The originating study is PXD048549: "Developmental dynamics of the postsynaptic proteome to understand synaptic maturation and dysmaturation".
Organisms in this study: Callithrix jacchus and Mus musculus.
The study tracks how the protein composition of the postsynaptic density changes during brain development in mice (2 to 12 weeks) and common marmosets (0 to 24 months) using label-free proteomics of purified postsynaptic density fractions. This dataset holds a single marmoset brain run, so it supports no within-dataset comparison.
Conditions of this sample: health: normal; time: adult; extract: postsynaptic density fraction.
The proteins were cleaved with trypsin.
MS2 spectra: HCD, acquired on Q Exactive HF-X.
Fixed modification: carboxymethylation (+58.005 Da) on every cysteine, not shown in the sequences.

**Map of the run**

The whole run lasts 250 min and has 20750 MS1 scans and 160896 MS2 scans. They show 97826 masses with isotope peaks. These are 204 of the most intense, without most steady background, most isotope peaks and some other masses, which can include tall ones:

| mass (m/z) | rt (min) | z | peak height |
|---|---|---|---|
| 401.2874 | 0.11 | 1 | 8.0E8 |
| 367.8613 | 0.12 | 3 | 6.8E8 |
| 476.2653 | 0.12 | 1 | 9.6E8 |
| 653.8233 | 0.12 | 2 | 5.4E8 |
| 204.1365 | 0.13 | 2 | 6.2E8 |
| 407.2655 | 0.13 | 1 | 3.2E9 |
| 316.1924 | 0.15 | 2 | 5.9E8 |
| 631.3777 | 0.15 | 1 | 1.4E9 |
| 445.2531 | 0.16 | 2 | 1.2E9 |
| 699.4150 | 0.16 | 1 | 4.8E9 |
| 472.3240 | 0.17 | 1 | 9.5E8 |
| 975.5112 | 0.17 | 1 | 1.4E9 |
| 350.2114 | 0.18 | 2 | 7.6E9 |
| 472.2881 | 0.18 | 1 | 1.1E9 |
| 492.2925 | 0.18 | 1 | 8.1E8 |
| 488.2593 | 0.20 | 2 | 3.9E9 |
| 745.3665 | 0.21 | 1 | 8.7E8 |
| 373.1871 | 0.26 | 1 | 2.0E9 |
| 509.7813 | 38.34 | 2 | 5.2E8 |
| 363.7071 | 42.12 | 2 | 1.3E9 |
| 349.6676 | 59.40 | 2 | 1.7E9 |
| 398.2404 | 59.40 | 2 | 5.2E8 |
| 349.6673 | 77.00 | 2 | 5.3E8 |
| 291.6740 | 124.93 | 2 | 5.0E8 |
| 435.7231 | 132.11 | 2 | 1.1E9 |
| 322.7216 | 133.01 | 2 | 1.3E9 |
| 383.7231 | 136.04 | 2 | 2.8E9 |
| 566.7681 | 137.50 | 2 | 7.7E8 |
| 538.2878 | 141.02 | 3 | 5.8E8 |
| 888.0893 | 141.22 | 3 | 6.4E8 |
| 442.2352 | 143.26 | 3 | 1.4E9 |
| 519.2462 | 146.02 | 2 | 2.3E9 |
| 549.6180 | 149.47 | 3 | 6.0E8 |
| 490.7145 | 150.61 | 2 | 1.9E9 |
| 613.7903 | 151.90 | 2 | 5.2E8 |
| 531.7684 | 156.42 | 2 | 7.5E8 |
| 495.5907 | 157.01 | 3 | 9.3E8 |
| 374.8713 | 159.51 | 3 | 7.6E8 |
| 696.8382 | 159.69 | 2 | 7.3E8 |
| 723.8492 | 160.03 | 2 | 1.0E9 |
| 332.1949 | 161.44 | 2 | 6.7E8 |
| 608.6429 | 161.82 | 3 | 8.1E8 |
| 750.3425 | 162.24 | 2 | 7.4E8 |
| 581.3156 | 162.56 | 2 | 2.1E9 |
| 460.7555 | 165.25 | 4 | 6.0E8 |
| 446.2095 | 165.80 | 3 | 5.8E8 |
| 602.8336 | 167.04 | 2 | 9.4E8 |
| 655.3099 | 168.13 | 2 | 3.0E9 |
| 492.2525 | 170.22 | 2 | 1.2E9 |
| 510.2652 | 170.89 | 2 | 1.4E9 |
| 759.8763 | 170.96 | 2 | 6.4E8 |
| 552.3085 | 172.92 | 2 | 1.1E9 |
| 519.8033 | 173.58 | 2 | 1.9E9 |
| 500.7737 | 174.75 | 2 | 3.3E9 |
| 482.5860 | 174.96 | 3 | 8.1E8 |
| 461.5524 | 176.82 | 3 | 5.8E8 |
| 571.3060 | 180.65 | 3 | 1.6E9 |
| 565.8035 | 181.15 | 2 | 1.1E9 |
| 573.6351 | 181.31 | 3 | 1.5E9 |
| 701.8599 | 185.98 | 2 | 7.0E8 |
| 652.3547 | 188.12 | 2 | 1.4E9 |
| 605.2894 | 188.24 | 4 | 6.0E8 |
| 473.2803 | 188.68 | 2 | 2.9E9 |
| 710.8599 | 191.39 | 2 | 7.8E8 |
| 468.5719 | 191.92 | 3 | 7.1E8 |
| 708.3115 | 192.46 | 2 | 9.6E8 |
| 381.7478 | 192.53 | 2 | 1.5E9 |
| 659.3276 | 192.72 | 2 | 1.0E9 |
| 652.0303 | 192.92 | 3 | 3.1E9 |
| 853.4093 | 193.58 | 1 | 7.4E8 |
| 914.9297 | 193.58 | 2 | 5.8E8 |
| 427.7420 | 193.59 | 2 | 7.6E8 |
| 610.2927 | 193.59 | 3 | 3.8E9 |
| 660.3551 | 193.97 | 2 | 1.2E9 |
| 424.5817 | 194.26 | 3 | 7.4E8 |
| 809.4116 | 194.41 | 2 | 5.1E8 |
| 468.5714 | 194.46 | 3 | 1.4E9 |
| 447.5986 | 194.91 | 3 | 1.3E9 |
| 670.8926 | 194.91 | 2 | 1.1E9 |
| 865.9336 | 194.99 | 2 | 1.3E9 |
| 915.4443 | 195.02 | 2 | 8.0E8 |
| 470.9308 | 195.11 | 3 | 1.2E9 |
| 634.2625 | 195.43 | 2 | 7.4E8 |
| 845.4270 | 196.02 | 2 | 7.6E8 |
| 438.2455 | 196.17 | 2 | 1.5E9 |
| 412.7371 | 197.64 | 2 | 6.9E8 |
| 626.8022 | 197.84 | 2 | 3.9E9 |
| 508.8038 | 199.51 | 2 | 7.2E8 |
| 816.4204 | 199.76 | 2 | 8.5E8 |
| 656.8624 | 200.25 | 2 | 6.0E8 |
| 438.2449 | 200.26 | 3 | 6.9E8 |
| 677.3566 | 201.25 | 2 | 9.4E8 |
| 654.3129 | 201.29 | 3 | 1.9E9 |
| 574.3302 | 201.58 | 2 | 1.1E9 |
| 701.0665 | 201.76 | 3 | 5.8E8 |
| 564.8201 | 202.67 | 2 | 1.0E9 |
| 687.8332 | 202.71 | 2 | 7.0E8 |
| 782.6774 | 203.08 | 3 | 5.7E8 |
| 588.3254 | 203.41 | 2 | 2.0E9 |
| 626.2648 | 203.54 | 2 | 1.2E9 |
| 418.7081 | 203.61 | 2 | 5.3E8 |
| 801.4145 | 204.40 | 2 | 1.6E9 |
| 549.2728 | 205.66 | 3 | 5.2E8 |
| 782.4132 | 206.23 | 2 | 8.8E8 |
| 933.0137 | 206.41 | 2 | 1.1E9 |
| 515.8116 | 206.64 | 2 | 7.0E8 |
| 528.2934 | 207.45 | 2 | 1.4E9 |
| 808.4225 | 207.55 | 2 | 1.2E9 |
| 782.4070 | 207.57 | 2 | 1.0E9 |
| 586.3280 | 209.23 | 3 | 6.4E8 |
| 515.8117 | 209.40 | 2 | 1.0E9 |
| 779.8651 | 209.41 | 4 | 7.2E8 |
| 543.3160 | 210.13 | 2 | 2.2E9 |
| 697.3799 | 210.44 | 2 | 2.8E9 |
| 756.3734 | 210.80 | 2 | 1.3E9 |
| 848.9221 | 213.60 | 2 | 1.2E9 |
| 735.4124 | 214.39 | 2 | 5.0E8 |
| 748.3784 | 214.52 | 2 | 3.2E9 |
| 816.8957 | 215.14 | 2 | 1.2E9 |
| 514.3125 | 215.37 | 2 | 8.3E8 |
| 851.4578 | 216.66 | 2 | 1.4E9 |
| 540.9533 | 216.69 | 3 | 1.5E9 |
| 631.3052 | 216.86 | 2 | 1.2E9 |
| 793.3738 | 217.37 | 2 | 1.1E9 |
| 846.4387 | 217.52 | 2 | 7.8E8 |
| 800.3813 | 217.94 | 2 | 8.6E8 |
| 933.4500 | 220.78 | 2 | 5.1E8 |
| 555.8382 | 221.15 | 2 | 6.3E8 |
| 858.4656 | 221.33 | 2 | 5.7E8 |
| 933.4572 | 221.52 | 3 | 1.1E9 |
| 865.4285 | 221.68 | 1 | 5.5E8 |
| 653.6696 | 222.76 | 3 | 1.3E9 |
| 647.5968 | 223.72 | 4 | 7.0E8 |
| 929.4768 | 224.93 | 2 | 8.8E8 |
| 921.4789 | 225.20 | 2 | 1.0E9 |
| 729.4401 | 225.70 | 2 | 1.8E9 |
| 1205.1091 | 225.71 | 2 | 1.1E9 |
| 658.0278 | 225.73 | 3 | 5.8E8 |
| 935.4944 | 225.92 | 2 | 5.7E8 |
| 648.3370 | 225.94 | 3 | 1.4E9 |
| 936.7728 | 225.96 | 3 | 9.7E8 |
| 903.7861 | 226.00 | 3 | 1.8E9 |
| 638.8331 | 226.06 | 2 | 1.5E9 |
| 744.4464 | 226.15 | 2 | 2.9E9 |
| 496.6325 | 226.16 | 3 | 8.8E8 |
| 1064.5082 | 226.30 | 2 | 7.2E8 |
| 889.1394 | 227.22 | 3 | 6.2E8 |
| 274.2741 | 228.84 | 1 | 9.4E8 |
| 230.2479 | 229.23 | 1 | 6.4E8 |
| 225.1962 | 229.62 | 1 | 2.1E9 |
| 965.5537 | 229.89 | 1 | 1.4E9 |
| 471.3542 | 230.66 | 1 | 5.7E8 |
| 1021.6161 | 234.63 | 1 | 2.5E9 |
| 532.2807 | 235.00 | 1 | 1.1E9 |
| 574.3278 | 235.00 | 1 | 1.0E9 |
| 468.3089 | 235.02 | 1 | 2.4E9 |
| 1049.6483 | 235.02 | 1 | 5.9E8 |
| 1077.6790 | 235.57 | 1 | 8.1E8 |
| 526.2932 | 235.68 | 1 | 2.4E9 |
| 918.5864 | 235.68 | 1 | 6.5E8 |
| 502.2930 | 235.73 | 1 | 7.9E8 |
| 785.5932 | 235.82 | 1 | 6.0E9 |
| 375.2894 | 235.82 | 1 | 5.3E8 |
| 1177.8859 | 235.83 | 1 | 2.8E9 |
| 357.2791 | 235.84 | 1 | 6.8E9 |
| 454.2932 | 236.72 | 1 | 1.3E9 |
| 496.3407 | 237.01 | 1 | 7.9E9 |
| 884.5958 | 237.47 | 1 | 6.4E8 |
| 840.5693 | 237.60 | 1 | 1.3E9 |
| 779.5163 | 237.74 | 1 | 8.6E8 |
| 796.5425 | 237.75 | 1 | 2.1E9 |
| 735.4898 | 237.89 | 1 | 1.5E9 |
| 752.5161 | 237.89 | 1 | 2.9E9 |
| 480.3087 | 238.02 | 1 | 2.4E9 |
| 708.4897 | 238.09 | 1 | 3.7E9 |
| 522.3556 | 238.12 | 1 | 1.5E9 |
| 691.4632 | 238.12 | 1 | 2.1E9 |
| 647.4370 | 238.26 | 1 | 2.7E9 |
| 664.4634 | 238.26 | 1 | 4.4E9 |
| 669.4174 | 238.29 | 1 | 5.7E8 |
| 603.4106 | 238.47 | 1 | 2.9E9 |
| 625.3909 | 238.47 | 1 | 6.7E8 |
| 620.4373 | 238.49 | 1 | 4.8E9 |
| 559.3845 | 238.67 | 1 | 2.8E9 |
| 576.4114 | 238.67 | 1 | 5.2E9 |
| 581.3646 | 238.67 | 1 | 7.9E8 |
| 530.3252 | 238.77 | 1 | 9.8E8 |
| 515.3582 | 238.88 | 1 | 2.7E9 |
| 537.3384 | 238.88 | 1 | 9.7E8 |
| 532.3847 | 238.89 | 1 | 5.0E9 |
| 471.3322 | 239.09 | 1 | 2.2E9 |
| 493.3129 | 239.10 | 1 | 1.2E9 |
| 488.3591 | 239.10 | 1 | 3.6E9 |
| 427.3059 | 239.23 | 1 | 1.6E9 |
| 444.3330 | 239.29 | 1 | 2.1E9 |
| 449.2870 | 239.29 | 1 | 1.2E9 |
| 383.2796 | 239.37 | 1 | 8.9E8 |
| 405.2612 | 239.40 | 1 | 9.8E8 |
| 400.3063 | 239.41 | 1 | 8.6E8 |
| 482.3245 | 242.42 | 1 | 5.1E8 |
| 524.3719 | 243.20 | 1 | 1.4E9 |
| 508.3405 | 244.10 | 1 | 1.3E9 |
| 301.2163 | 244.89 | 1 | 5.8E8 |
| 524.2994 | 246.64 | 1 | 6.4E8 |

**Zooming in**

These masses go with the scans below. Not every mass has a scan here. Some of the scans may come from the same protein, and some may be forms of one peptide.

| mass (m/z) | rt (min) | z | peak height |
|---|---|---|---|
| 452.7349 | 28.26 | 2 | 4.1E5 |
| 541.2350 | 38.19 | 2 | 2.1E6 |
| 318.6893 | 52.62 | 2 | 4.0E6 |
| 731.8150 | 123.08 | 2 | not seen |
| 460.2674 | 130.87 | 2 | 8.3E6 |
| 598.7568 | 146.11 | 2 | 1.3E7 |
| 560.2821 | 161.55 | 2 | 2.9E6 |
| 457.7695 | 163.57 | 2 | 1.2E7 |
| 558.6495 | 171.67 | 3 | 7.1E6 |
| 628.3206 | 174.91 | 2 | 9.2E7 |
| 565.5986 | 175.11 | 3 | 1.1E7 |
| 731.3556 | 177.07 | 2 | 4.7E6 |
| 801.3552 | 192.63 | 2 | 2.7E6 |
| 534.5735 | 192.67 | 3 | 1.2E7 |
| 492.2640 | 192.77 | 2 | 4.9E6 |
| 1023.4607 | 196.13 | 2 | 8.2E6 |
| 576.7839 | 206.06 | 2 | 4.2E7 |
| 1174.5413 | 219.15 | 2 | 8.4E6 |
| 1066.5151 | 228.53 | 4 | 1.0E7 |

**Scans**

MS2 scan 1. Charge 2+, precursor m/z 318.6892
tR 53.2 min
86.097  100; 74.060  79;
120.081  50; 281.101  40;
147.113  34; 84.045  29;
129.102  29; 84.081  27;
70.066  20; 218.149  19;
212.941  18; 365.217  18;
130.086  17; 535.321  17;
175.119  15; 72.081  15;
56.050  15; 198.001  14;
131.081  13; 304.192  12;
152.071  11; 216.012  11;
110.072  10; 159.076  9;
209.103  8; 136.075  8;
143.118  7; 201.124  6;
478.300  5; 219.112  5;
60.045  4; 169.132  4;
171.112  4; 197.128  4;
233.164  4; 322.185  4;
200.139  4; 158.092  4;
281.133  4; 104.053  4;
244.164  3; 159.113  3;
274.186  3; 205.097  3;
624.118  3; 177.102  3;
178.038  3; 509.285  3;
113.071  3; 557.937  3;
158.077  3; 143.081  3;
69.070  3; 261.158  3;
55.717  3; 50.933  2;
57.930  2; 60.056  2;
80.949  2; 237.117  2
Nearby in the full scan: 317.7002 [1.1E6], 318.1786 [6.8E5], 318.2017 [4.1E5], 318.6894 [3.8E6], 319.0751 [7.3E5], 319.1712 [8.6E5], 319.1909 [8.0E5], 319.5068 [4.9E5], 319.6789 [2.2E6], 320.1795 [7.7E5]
Top hit: unidentified

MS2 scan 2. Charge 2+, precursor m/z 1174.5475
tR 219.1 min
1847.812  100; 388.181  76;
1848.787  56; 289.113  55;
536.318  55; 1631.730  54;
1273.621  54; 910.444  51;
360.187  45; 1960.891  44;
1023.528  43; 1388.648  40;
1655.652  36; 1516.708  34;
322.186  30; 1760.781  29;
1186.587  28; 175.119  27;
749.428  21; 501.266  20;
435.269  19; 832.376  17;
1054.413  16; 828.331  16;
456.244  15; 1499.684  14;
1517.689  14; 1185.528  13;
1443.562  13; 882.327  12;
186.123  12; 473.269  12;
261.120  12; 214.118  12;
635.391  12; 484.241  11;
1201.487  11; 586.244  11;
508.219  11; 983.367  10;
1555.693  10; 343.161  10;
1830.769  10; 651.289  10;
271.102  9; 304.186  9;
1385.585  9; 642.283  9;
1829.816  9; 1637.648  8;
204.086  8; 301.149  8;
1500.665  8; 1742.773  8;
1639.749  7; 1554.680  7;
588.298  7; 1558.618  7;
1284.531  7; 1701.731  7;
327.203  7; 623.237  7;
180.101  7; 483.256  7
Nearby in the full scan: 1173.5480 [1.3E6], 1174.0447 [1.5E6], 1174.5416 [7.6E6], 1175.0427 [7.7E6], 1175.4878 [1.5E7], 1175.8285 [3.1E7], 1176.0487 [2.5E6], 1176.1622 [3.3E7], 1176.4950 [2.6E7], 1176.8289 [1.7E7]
Top hit: SSNVLSEDQDSYLCNVTLFR
Confidence: fairly high
Annotated peaks: 1847.81: y15, 388.18: b4, 289.11: b3, 536.32: y4, 1631.73: y13, 1273.62: y10, 910.44: y7, 360.19: a4, 1960.89: y16, 1023.53: y8, 1388.65: y11, 1516.71: y12, 322.19: y2, 1760.78: y14, 1186.59: y9, 175.12: y1, 749.43: y6, 501.27: b5, 435.27: y3, 1499.68: y12-NH3, 186.12: int(NV-CO), 473.27: a5, 261.12: a3, 214.12: int(NV), 635.39: y5, 484.24: b5-NH3, 1830.77: y15-NH3, 271.10: b3-H2O, 301.15: int(SNV), 1742.77: y14-H2O, 588.30: b6, 327.20: int(NVL), 483.26: b5-H2O

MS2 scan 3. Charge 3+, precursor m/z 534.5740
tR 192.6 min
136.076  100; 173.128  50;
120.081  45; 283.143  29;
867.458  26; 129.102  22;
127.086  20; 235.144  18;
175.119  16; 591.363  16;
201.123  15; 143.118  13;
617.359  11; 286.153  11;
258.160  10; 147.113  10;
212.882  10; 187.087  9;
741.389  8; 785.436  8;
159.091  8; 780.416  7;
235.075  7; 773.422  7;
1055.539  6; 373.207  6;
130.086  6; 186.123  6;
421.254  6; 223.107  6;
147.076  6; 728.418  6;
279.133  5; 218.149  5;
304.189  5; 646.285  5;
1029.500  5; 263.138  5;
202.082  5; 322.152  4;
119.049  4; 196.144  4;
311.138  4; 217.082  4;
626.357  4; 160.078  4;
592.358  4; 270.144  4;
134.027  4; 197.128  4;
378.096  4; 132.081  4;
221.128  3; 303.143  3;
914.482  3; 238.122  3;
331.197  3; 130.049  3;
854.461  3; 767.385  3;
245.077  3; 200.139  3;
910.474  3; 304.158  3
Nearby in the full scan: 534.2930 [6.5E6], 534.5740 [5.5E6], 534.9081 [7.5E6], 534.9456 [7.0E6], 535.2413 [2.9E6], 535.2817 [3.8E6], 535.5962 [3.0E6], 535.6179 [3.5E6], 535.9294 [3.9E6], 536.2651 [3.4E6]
Top hit: YFTCDEGHGIFVR
Confidence: high
Annotated peaks: 136.08: immonium Y, 120.08: immonium F, 283.14: a2, 175.12: y1, 591.36: y5, 785.44: y7, 421.25: y3, 728.42: y6, 646.29: y11^2, 1029.50: y9, 311.14: b2, 378.10: int(TCD), 914.48: y8

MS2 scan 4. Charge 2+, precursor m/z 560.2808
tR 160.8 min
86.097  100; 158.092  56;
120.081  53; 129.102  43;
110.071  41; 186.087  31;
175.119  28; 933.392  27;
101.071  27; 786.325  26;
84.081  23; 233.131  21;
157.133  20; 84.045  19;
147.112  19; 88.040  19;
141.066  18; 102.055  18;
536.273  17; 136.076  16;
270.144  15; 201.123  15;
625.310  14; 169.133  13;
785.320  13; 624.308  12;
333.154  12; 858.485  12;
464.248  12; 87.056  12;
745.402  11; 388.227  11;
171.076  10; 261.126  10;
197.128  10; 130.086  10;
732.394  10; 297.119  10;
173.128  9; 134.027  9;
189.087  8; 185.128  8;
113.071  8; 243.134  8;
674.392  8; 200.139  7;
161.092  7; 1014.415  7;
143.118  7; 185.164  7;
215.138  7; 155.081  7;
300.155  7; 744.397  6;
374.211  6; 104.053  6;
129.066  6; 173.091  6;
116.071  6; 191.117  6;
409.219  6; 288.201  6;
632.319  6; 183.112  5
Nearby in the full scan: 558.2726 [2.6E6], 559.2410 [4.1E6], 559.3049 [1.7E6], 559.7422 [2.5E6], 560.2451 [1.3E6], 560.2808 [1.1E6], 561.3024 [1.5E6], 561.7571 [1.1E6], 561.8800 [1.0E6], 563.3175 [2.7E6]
Top hit: EANMPLPGYK
Confidence: low
Annotated peaks: 86.10: immonium L/I, 129.10: y1-H2O, 84.08: immonium K-NH3, 84.05: immonium E-H2O, 147.11: y1, 102.06: a1, 136.08: immonium Y, 464.25: y4, 87.06: immonium N, 130.09: y1-NH3, 297.12: b3-H2O, 674.39: y6, 104.05: immonium M, 173.09: a2

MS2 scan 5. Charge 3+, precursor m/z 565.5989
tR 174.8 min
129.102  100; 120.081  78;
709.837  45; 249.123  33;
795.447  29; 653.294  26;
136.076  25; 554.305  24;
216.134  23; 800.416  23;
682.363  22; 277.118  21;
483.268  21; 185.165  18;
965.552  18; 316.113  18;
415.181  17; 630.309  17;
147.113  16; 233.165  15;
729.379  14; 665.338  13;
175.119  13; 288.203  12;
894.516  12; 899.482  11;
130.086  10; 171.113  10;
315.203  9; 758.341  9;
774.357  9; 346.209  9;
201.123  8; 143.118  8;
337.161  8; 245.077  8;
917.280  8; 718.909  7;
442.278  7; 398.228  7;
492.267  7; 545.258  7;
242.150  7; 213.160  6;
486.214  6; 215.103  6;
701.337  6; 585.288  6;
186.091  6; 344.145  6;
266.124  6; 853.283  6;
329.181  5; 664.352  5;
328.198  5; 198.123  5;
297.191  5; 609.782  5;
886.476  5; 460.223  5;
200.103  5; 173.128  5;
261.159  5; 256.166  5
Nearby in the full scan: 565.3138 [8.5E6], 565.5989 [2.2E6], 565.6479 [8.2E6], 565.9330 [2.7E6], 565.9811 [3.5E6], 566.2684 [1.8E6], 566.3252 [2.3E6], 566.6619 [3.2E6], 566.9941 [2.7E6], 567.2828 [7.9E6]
Top hit: FELSENCSERPGLR
Confidence: high
Annotated peaks: 120.08: immonium F, 709.84: y12^2, 249.12: a2, 653.29: y11^2, 277.12: b2, 175.12: y1, 288.20: y2, 774.36: y13^2, 442.28: y4, 545.26: y9^2, 328.20: y3-NH3, 609.78: y10^2

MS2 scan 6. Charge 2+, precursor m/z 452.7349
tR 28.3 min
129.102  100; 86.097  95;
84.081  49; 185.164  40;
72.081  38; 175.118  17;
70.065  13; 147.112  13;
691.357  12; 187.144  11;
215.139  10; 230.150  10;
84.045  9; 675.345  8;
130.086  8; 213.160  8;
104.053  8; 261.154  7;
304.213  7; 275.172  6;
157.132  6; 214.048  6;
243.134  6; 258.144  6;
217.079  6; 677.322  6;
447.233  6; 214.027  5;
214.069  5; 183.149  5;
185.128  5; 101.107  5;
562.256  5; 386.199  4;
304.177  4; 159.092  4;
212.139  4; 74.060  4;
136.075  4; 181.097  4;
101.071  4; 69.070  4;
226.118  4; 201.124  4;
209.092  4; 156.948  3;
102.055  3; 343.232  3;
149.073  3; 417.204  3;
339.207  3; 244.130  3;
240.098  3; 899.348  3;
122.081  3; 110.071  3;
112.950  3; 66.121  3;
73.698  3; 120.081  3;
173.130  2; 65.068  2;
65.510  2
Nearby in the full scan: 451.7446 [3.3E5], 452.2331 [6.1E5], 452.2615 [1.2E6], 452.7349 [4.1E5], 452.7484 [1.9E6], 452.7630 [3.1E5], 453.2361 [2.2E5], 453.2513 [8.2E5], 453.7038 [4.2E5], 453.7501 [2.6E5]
Top hit: unassigned

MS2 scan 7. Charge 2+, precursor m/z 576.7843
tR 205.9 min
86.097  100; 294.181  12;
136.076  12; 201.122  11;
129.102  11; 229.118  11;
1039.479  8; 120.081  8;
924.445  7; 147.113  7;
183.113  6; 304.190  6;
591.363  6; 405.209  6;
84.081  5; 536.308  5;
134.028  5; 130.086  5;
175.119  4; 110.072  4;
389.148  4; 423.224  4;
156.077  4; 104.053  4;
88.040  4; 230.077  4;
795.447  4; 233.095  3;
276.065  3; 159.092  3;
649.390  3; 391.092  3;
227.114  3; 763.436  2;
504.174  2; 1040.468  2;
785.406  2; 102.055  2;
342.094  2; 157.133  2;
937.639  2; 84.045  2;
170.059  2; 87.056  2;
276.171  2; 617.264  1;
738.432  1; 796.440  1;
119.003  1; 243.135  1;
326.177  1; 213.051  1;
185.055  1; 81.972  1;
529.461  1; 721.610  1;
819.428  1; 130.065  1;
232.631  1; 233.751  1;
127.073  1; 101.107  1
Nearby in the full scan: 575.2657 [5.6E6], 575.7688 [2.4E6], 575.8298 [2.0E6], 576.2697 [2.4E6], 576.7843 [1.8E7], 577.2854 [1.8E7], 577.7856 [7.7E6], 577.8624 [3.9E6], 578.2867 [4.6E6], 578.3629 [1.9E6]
Top hit: IDCNLLEFK
Confidence: high
Annotated peaks: 86.10: immonium L/I, 294.18: y2, 201.12: a2, 129.10: y1-H2O, 229.12: b2, 1039.48: y8, 120.08: immonium F, 924.45: y7, 147.11: y1, 405.21: y3-H2O, 84.08: immonium K-NH3, 536.31: y4, 130.09: y1-NH3, 389.15: int(CNL), 423.22: y3, 88.04: immonium D, 276.07: int(CN), 649.39: y5, 391.09: int(DCN), 763.44: y6, 504.17: b4, 102.06: immonium E, 84.05: immonium E-H2O, 87.06: immonium N, 276.17: y2-H2O, 617.26: b5, 243.14: int(LE), 101.11: immonium K

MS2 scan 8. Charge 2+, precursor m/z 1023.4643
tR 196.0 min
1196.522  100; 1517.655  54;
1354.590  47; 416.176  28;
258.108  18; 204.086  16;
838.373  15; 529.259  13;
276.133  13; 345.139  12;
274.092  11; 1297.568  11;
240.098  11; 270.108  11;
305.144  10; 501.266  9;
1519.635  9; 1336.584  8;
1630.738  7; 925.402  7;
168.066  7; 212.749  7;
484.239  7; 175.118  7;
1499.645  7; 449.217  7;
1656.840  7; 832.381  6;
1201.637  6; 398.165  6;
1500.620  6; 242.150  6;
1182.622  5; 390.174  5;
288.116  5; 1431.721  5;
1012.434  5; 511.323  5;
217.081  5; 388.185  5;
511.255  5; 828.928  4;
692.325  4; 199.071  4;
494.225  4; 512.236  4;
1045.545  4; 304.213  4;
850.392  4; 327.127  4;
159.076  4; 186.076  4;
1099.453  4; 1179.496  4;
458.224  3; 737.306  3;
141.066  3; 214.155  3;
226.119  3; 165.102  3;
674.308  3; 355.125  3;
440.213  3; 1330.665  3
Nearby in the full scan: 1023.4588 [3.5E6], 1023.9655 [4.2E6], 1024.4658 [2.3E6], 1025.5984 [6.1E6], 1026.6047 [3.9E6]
Top hit: ASEQIYGTPSSSPYECLR
Confidence: high
Annotated peaks: 1196.52: y10, 1517.66: y13, 1354.59: y12, 416.18: b4, 258.11: int(EQ), 838.37: y6, 529.26: b5, 345.14: int(SEQ), 1297.57: y11, 240.10: int(EQ-H2O), 270.11: b3-H2O, 501.27: a5, 1336.58: y12-H2O, 1630.74: y14, 925.40: y7, 175.12: y1, 1499.65: y13-H2O, 449.22: y3, 832.38: b8-H2O, 398.17: b4-H2O, 1500.62: y13-NH3, 242.15: int(QI), 288.12: b3, 1012.43: y8, 217.08: int(SE), 511.26: b5-H2O, 692.33: b6, 199.07: int(SE-H2O), 512.24: b5-NH3, 850.39: b8, 327.13: int(SEQ-H2O), 159.08: b2, 1179.50: y10-NH3, 458.22: int(SEQI), 141.07: b2-H2O, 214.16: int(QI-CO), 674.31: b6-H2O

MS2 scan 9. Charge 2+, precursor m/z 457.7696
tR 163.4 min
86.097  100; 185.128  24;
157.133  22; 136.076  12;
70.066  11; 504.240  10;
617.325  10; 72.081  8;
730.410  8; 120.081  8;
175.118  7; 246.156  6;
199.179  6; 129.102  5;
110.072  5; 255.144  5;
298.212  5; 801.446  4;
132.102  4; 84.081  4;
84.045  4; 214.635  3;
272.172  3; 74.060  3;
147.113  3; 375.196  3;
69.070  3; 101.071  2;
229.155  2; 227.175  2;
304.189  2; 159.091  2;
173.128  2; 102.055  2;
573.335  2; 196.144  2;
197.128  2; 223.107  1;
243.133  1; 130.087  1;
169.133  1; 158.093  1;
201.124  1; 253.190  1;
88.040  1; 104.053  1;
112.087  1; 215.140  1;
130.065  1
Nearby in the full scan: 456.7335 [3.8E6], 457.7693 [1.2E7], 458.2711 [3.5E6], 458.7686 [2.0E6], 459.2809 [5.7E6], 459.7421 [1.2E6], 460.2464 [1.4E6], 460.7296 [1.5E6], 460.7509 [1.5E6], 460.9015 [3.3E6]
Top hit: IALLEEAR
Confidence: fairly high
Close rivals: LALLEEAR [very low]
Leucine and isoleucine cannot be told apart here.
Annotated peaks (top candidate): 86.10: immonium L/I, 185.13: b2, 157.13: a2, 504.24: y4, 617.33: y5, 730.41: y6, 175.12: y1, 246.16: y2, 199.18: int(LL-CO), 298.21: b3, 801.45: y7, 84.05: immonium E-H2O, 375.20: y3, 227.18: int(LL), 102.06: immonium E, 243.13: int(LE), 158.09: y1-NH3, 112.09: immonium R-NH3, 215.14: int(LE-CO)

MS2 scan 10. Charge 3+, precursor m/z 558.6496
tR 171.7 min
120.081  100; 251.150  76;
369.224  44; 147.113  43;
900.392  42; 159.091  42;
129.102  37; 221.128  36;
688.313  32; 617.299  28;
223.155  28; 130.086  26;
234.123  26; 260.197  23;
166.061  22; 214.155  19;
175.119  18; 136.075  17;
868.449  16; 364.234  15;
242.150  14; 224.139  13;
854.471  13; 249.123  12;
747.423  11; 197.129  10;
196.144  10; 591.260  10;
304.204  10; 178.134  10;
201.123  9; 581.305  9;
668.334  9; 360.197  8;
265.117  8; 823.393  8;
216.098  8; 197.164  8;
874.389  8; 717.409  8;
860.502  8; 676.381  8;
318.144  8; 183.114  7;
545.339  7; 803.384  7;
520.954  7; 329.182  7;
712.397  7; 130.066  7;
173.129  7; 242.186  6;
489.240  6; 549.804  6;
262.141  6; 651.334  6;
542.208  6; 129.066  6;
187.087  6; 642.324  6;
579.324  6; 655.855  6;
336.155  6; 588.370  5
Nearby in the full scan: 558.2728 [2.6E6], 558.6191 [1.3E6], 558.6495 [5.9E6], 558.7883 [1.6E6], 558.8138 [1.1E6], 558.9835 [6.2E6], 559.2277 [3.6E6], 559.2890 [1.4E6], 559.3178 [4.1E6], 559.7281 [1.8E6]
Top hit: LHISQLQHENTILK
Confidence: high
Annotated peaks: 251.15: b2, 147.11: y1, 129.10: y1-H2O, 223.16: a2, 130.09: y1-NH3, 260.20: y2, 364.23: b3, 854.47: y7, 717.41: y6, 520.95: y13^3, 329.18: int(ISQ), 712.40: y12^2, 242.19: y2-H2O, 651.33: b11^2, 642.32: b11-H2O^2, 579.32: b5, 655.86: y11^2, 588.37: y5

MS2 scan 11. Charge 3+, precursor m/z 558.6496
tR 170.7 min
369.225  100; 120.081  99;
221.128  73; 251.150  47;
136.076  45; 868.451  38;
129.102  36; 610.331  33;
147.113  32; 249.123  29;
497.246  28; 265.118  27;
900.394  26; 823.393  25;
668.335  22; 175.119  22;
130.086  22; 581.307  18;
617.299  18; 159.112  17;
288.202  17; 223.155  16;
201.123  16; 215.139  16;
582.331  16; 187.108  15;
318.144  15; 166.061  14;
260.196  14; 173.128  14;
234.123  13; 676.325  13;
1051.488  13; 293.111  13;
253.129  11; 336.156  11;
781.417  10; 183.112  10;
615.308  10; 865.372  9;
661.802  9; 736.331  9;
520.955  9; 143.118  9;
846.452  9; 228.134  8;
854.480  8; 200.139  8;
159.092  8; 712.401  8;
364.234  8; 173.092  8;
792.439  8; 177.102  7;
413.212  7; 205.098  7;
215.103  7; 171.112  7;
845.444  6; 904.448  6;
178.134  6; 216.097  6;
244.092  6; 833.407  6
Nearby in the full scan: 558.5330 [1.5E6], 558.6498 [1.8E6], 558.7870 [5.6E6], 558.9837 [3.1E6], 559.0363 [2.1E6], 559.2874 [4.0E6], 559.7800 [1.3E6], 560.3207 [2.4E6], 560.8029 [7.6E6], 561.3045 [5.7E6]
Same precursor as scan 10. Recurring here: scan 10's b2, b3, y1, y2, y7, y12^2 and y13^3.
Top hit: LHISQLQHENTILK
Confidence: fairly high
Annotated peaks: 251.15: b2, 129.10: y1-H2O, 147.11: y1, 130.09: y1-NH3, 223.16: a2, 260.20: y2, 520.96: y13^3, 854.48: y7, 712.40: y12^2, 364.23: b3

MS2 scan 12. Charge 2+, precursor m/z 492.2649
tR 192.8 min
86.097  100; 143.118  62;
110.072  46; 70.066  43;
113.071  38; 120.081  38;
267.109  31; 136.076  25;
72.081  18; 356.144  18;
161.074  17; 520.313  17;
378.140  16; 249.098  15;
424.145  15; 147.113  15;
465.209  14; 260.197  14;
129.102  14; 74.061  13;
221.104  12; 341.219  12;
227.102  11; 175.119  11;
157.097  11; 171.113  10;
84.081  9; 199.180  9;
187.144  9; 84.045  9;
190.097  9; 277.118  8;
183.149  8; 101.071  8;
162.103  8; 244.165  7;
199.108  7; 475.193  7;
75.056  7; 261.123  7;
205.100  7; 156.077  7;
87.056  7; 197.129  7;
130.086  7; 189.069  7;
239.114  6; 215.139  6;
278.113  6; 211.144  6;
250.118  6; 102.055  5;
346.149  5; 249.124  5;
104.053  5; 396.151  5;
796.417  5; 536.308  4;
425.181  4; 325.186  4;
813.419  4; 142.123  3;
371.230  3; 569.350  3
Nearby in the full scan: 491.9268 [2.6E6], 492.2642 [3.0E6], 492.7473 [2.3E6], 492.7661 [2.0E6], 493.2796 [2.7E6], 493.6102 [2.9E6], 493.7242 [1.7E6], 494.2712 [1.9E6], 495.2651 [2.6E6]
Top hit: GINYFEIK
Confidence: low
Close rivals: TFQAFELK [very low]
More than one peptide fits the precursor and some of the fragments.
Annotated peaks (top candidate): 86.10: immonium L/I, 143.12: a2, 120.08: immonium F, 136.08: immonium Y, 147.11: y1, 260.20: y2, 129.10: y1-H2O, 171.11: b2, 84.08: immonium K-NH3, 84.05: immonium E-H2O, 87.06: immonium N, 130.09: y1-NH3, 102.06: immonium E, 536.31: y4, 425.18: int(NYF), 813.42: y6, 371.23: y3-H2O

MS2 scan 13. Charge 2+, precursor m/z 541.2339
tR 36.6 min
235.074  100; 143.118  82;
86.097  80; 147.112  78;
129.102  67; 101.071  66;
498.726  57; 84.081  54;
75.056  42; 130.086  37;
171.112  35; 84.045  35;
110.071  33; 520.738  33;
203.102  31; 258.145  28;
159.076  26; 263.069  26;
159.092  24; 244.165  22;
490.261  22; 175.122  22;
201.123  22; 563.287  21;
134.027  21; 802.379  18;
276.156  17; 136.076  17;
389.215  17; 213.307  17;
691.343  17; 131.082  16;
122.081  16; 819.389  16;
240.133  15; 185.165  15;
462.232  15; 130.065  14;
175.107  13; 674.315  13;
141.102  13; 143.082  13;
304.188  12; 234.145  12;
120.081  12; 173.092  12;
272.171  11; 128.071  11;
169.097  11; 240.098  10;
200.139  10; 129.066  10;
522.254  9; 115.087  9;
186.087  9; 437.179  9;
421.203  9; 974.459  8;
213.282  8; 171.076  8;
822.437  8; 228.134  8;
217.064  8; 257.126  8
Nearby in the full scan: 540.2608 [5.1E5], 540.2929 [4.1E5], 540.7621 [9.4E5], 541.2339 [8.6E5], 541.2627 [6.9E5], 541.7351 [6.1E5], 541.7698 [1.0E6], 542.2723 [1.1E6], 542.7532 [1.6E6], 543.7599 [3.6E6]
Top hit: TCQQTWEK
Confidence: high
Annotated peaks: 235.07: a2, 147.11: y1, 129.10: y1-H2O, 101.07: immonium Q, 84.08: immonium K-NH3, 130.09: y1-NH3, 84.05: immonium E-H2O, 258.15: y2-H2O, 263.07: b2, 159.09: immonium W, 563.29: y4, 802.38: y6-NH3, 276.16: y2, 691.34: y5, 819.39: y6, 462.23: y3, 674.32: y5-NH3

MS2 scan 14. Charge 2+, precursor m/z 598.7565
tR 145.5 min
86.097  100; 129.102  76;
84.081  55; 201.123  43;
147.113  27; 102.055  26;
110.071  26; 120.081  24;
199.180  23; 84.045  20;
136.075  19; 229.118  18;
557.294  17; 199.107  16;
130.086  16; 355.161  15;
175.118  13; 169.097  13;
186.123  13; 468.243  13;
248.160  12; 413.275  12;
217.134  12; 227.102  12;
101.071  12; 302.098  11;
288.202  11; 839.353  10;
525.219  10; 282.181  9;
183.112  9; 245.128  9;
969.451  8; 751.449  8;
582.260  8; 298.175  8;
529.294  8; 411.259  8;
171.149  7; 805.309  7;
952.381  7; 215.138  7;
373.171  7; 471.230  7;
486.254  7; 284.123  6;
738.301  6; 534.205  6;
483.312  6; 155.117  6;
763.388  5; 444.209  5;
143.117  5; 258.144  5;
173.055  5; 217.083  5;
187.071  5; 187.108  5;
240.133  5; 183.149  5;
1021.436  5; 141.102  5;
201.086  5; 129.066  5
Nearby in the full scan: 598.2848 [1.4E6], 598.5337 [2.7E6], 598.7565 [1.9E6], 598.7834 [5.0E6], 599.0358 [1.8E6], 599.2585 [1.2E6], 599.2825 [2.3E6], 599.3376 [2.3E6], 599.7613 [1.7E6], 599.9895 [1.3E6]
Top hit: FPFCDGSHTK
Confidence: fairly high
Close rivals: DLETSCSDIR [very low]
More than one peptide fits the precursor and some of the fragments.
Annotated peaks (top candidate): 129.10: y1-H2O, 84.08: immonium K-NH3, 147.11: y1, 110.07: immonium H, 120.08: immonium F, 130.09: y1-NH3, 248.16: y2, 217.13: a2, 525.22: y9^2, 245.13: b2, 805.31: y7, 952.38: y8

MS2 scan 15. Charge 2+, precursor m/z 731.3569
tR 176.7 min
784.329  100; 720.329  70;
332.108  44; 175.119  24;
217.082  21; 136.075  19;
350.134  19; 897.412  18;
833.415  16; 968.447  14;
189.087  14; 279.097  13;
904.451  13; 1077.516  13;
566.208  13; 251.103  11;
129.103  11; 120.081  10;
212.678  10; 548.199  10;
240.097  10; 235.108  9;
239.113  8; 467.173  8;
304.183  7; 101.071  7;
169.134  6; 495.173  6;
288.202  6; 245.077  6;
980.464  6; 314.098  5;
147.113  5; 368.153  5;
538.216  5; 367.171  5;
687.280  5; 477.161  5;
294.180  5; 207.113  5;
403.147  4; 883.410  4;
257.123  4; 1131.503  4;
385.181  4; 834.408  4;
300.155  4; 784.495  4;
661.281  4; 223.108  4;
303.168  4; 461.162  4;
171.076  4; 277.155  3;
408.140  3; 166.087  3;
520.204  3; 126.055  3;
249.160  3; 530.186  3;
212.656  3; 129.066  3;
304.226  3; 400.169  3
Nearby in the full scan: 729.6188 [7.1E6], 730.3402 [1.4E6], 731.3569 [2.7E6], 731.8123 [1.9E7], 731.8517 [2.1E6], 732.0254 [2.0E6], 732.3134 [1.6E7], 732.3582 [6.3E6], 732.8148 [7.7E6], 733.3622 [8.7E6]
Top hit: QQQPPPETFDFK
Confidence: fairly high
Annotated peaks: 1077.52: y9, 129.10: y1-H2O, 120.08: immonium F, 240.10: b2-NH3, 239.11: b2-H2O, 101.07: a1, 980.46: y8, 147.11: y1, 368.15: b3-NH3, 367.17: b3-H2O, 294.18: y2, 883.41: y7, 257.12: b2, 385.18: b3, 277.16: y2-NH3
Looks chimeric with: SEDYALPSYM(ox)DR, charge 2, m/z 731.81; its peaks: 175.12: y1, 217.08: b2, 332.11: b3, 495.17: b4, 566.21: b5, 784.33: y6, 897.41: y7, 968.45: y8, 1131.50: y9

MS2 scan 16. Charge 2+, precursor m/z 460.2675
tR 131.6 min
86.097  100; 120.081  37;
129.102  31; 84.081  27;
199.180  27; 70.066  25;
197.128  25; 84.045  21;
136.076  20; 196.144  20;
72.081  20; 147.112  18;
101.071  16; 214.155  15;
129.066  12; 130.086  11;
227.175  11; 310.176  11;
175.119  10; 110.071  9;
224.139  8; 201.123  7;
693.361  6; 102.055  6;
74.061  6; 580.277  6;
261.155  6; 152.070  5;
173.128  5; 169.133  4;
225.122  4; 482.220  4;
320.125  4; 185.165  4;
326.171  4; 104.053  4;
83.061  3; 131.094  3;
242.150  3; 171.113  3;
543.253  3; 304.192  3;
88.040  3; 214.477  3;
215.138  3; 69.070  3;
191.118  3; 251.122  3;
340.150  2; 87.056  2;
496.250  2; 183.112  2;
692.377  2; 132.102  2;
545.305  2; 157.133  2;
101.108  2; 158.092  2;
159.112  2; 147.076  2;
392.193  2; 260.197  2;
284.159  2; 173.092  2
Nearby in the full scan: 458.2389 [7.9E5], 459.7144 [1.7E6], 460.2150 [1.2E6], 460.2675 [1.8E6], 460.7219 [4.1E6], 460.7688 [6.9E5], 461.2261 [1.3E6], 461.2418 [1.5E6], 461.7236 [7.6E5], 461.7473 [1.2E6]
Top hit: ILISTMNK
Confidence: high
Annotated peaks: 86.10: immonium L/I, 129.10: y1-H2O, 84.08: immonium K-NH3, 199.18: a2, 147.11: y1, 130.09: y1-NH3, 227.18: b2, 693.36: y6, 74.06: immonium T, 580.28: y5, 261.16: y2, 320.13: int(STM), 104.05: immonium M, 87.06: immonium N, 101.11: immonium K, 392.19: y3

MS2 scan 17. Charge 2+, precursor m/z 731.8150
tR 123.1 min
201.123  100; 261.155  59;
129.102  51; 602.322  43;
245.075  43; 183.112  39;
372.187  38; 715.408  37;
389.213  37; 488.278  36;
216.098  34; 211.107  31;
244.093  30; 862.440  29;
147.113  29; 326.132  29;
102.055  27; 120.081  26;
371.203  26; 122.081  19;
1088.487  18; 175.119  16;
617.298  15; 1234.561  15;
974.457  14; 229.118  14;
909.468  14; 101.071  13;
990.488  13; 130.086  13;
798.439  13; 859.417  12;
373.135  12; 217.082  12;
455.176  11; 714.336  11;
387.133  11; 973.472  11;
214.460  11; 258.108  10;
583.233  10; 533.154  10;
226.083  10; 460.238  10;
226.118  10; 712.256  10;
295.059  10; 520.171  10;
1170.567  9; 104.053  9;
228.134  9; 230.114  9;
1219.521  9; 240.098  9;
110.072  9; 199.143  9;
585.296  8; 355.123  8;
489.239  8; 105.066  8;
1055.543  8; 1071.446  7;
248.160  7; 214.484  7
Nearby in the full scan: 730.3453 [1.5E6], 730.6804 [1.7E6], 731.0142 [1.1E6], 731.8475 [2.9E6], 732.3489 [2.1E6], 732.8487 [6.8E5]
Top hit: NEMNDELQENAR
Confidence: fairly high
Annotated peaks: 216.10: a2, 244.09: b2, 102.06: immonium E, 1088.49: y9, 175.12: y1, 617.30: y5, 974.46: y8, 101.07: immonium Q, 859.42: y7, 226.08: b2-H2O, 104.05: immonium M, 1219.52: y10, 489.24: y4

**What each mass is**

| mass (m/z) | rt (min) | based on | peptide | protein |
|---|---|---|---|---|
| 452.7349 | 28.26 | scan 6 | not assigned | - |
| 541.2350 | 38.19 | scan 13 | TCQQTWEK | Atp6v1c1 |
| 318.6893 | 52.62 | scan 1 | not assigned | - |
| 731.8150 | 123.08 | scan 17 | NEMNDELQENAR | DCTN1 |
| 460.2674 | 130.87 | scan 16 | ILISTMNK | DCTN1 |
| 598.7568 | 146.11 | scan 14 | FPFCDGSHTK | CISD1 |
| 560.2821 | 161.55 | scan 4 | EANMPLPGYK (uncertain) | Pls3, if the peptide is right |
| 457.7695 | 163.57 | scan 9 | IALLEEAR | EZR (or a close relative) |
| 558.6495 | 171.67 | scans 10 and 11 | LHISQLQHENTILK | DCTN1 |
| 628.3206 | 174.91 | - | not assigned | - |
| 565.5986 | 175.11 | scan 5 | FELSENCSERPGLR | DCTN1 |
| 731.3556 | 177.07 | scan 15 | QQQPPPETFDFK | DCTN1 |
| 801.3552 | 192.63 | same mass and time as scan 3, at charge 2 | YFTCDEGHGIFVR | DCTN1 |
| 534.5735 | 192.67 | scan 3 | YFTCDEGHGIFVR | DCTN1 |
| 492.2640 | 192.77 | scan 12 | GINYFEIK (only a guess) | EZR, if the peptide is right |
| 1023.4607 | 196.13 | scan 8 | ASEQIYGTPSSSPYECLR | DCTN1 |
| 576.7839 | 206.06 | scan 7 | IDCNLLEFK | Atp6v1c1 |
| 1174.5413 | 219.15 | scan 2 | SSNVLSEDQDSYLCNVTLFR | Atp6v1c1 |
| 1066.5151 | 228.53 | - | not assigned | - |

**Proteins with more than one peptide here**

- Scans 2, 7 and 13: 3 peptides of V-type proton ATPase subunit C 1 (Atp6v1c1, Q9Z1G3, Mus musculus). These scans cover residues 14-21, 212-231 and 374-382 of its 382 residues.
- Scans 3, 5, 8, 10, 11, 15, 16 and 17: 7 peptides of Dynactin subunit 1 (DCTN1, F7H677). These scans cover residues 78-90, 468-479, 545-556, 630-643, 873-890, 895-902 and 1102-1115 of its 1278 residues.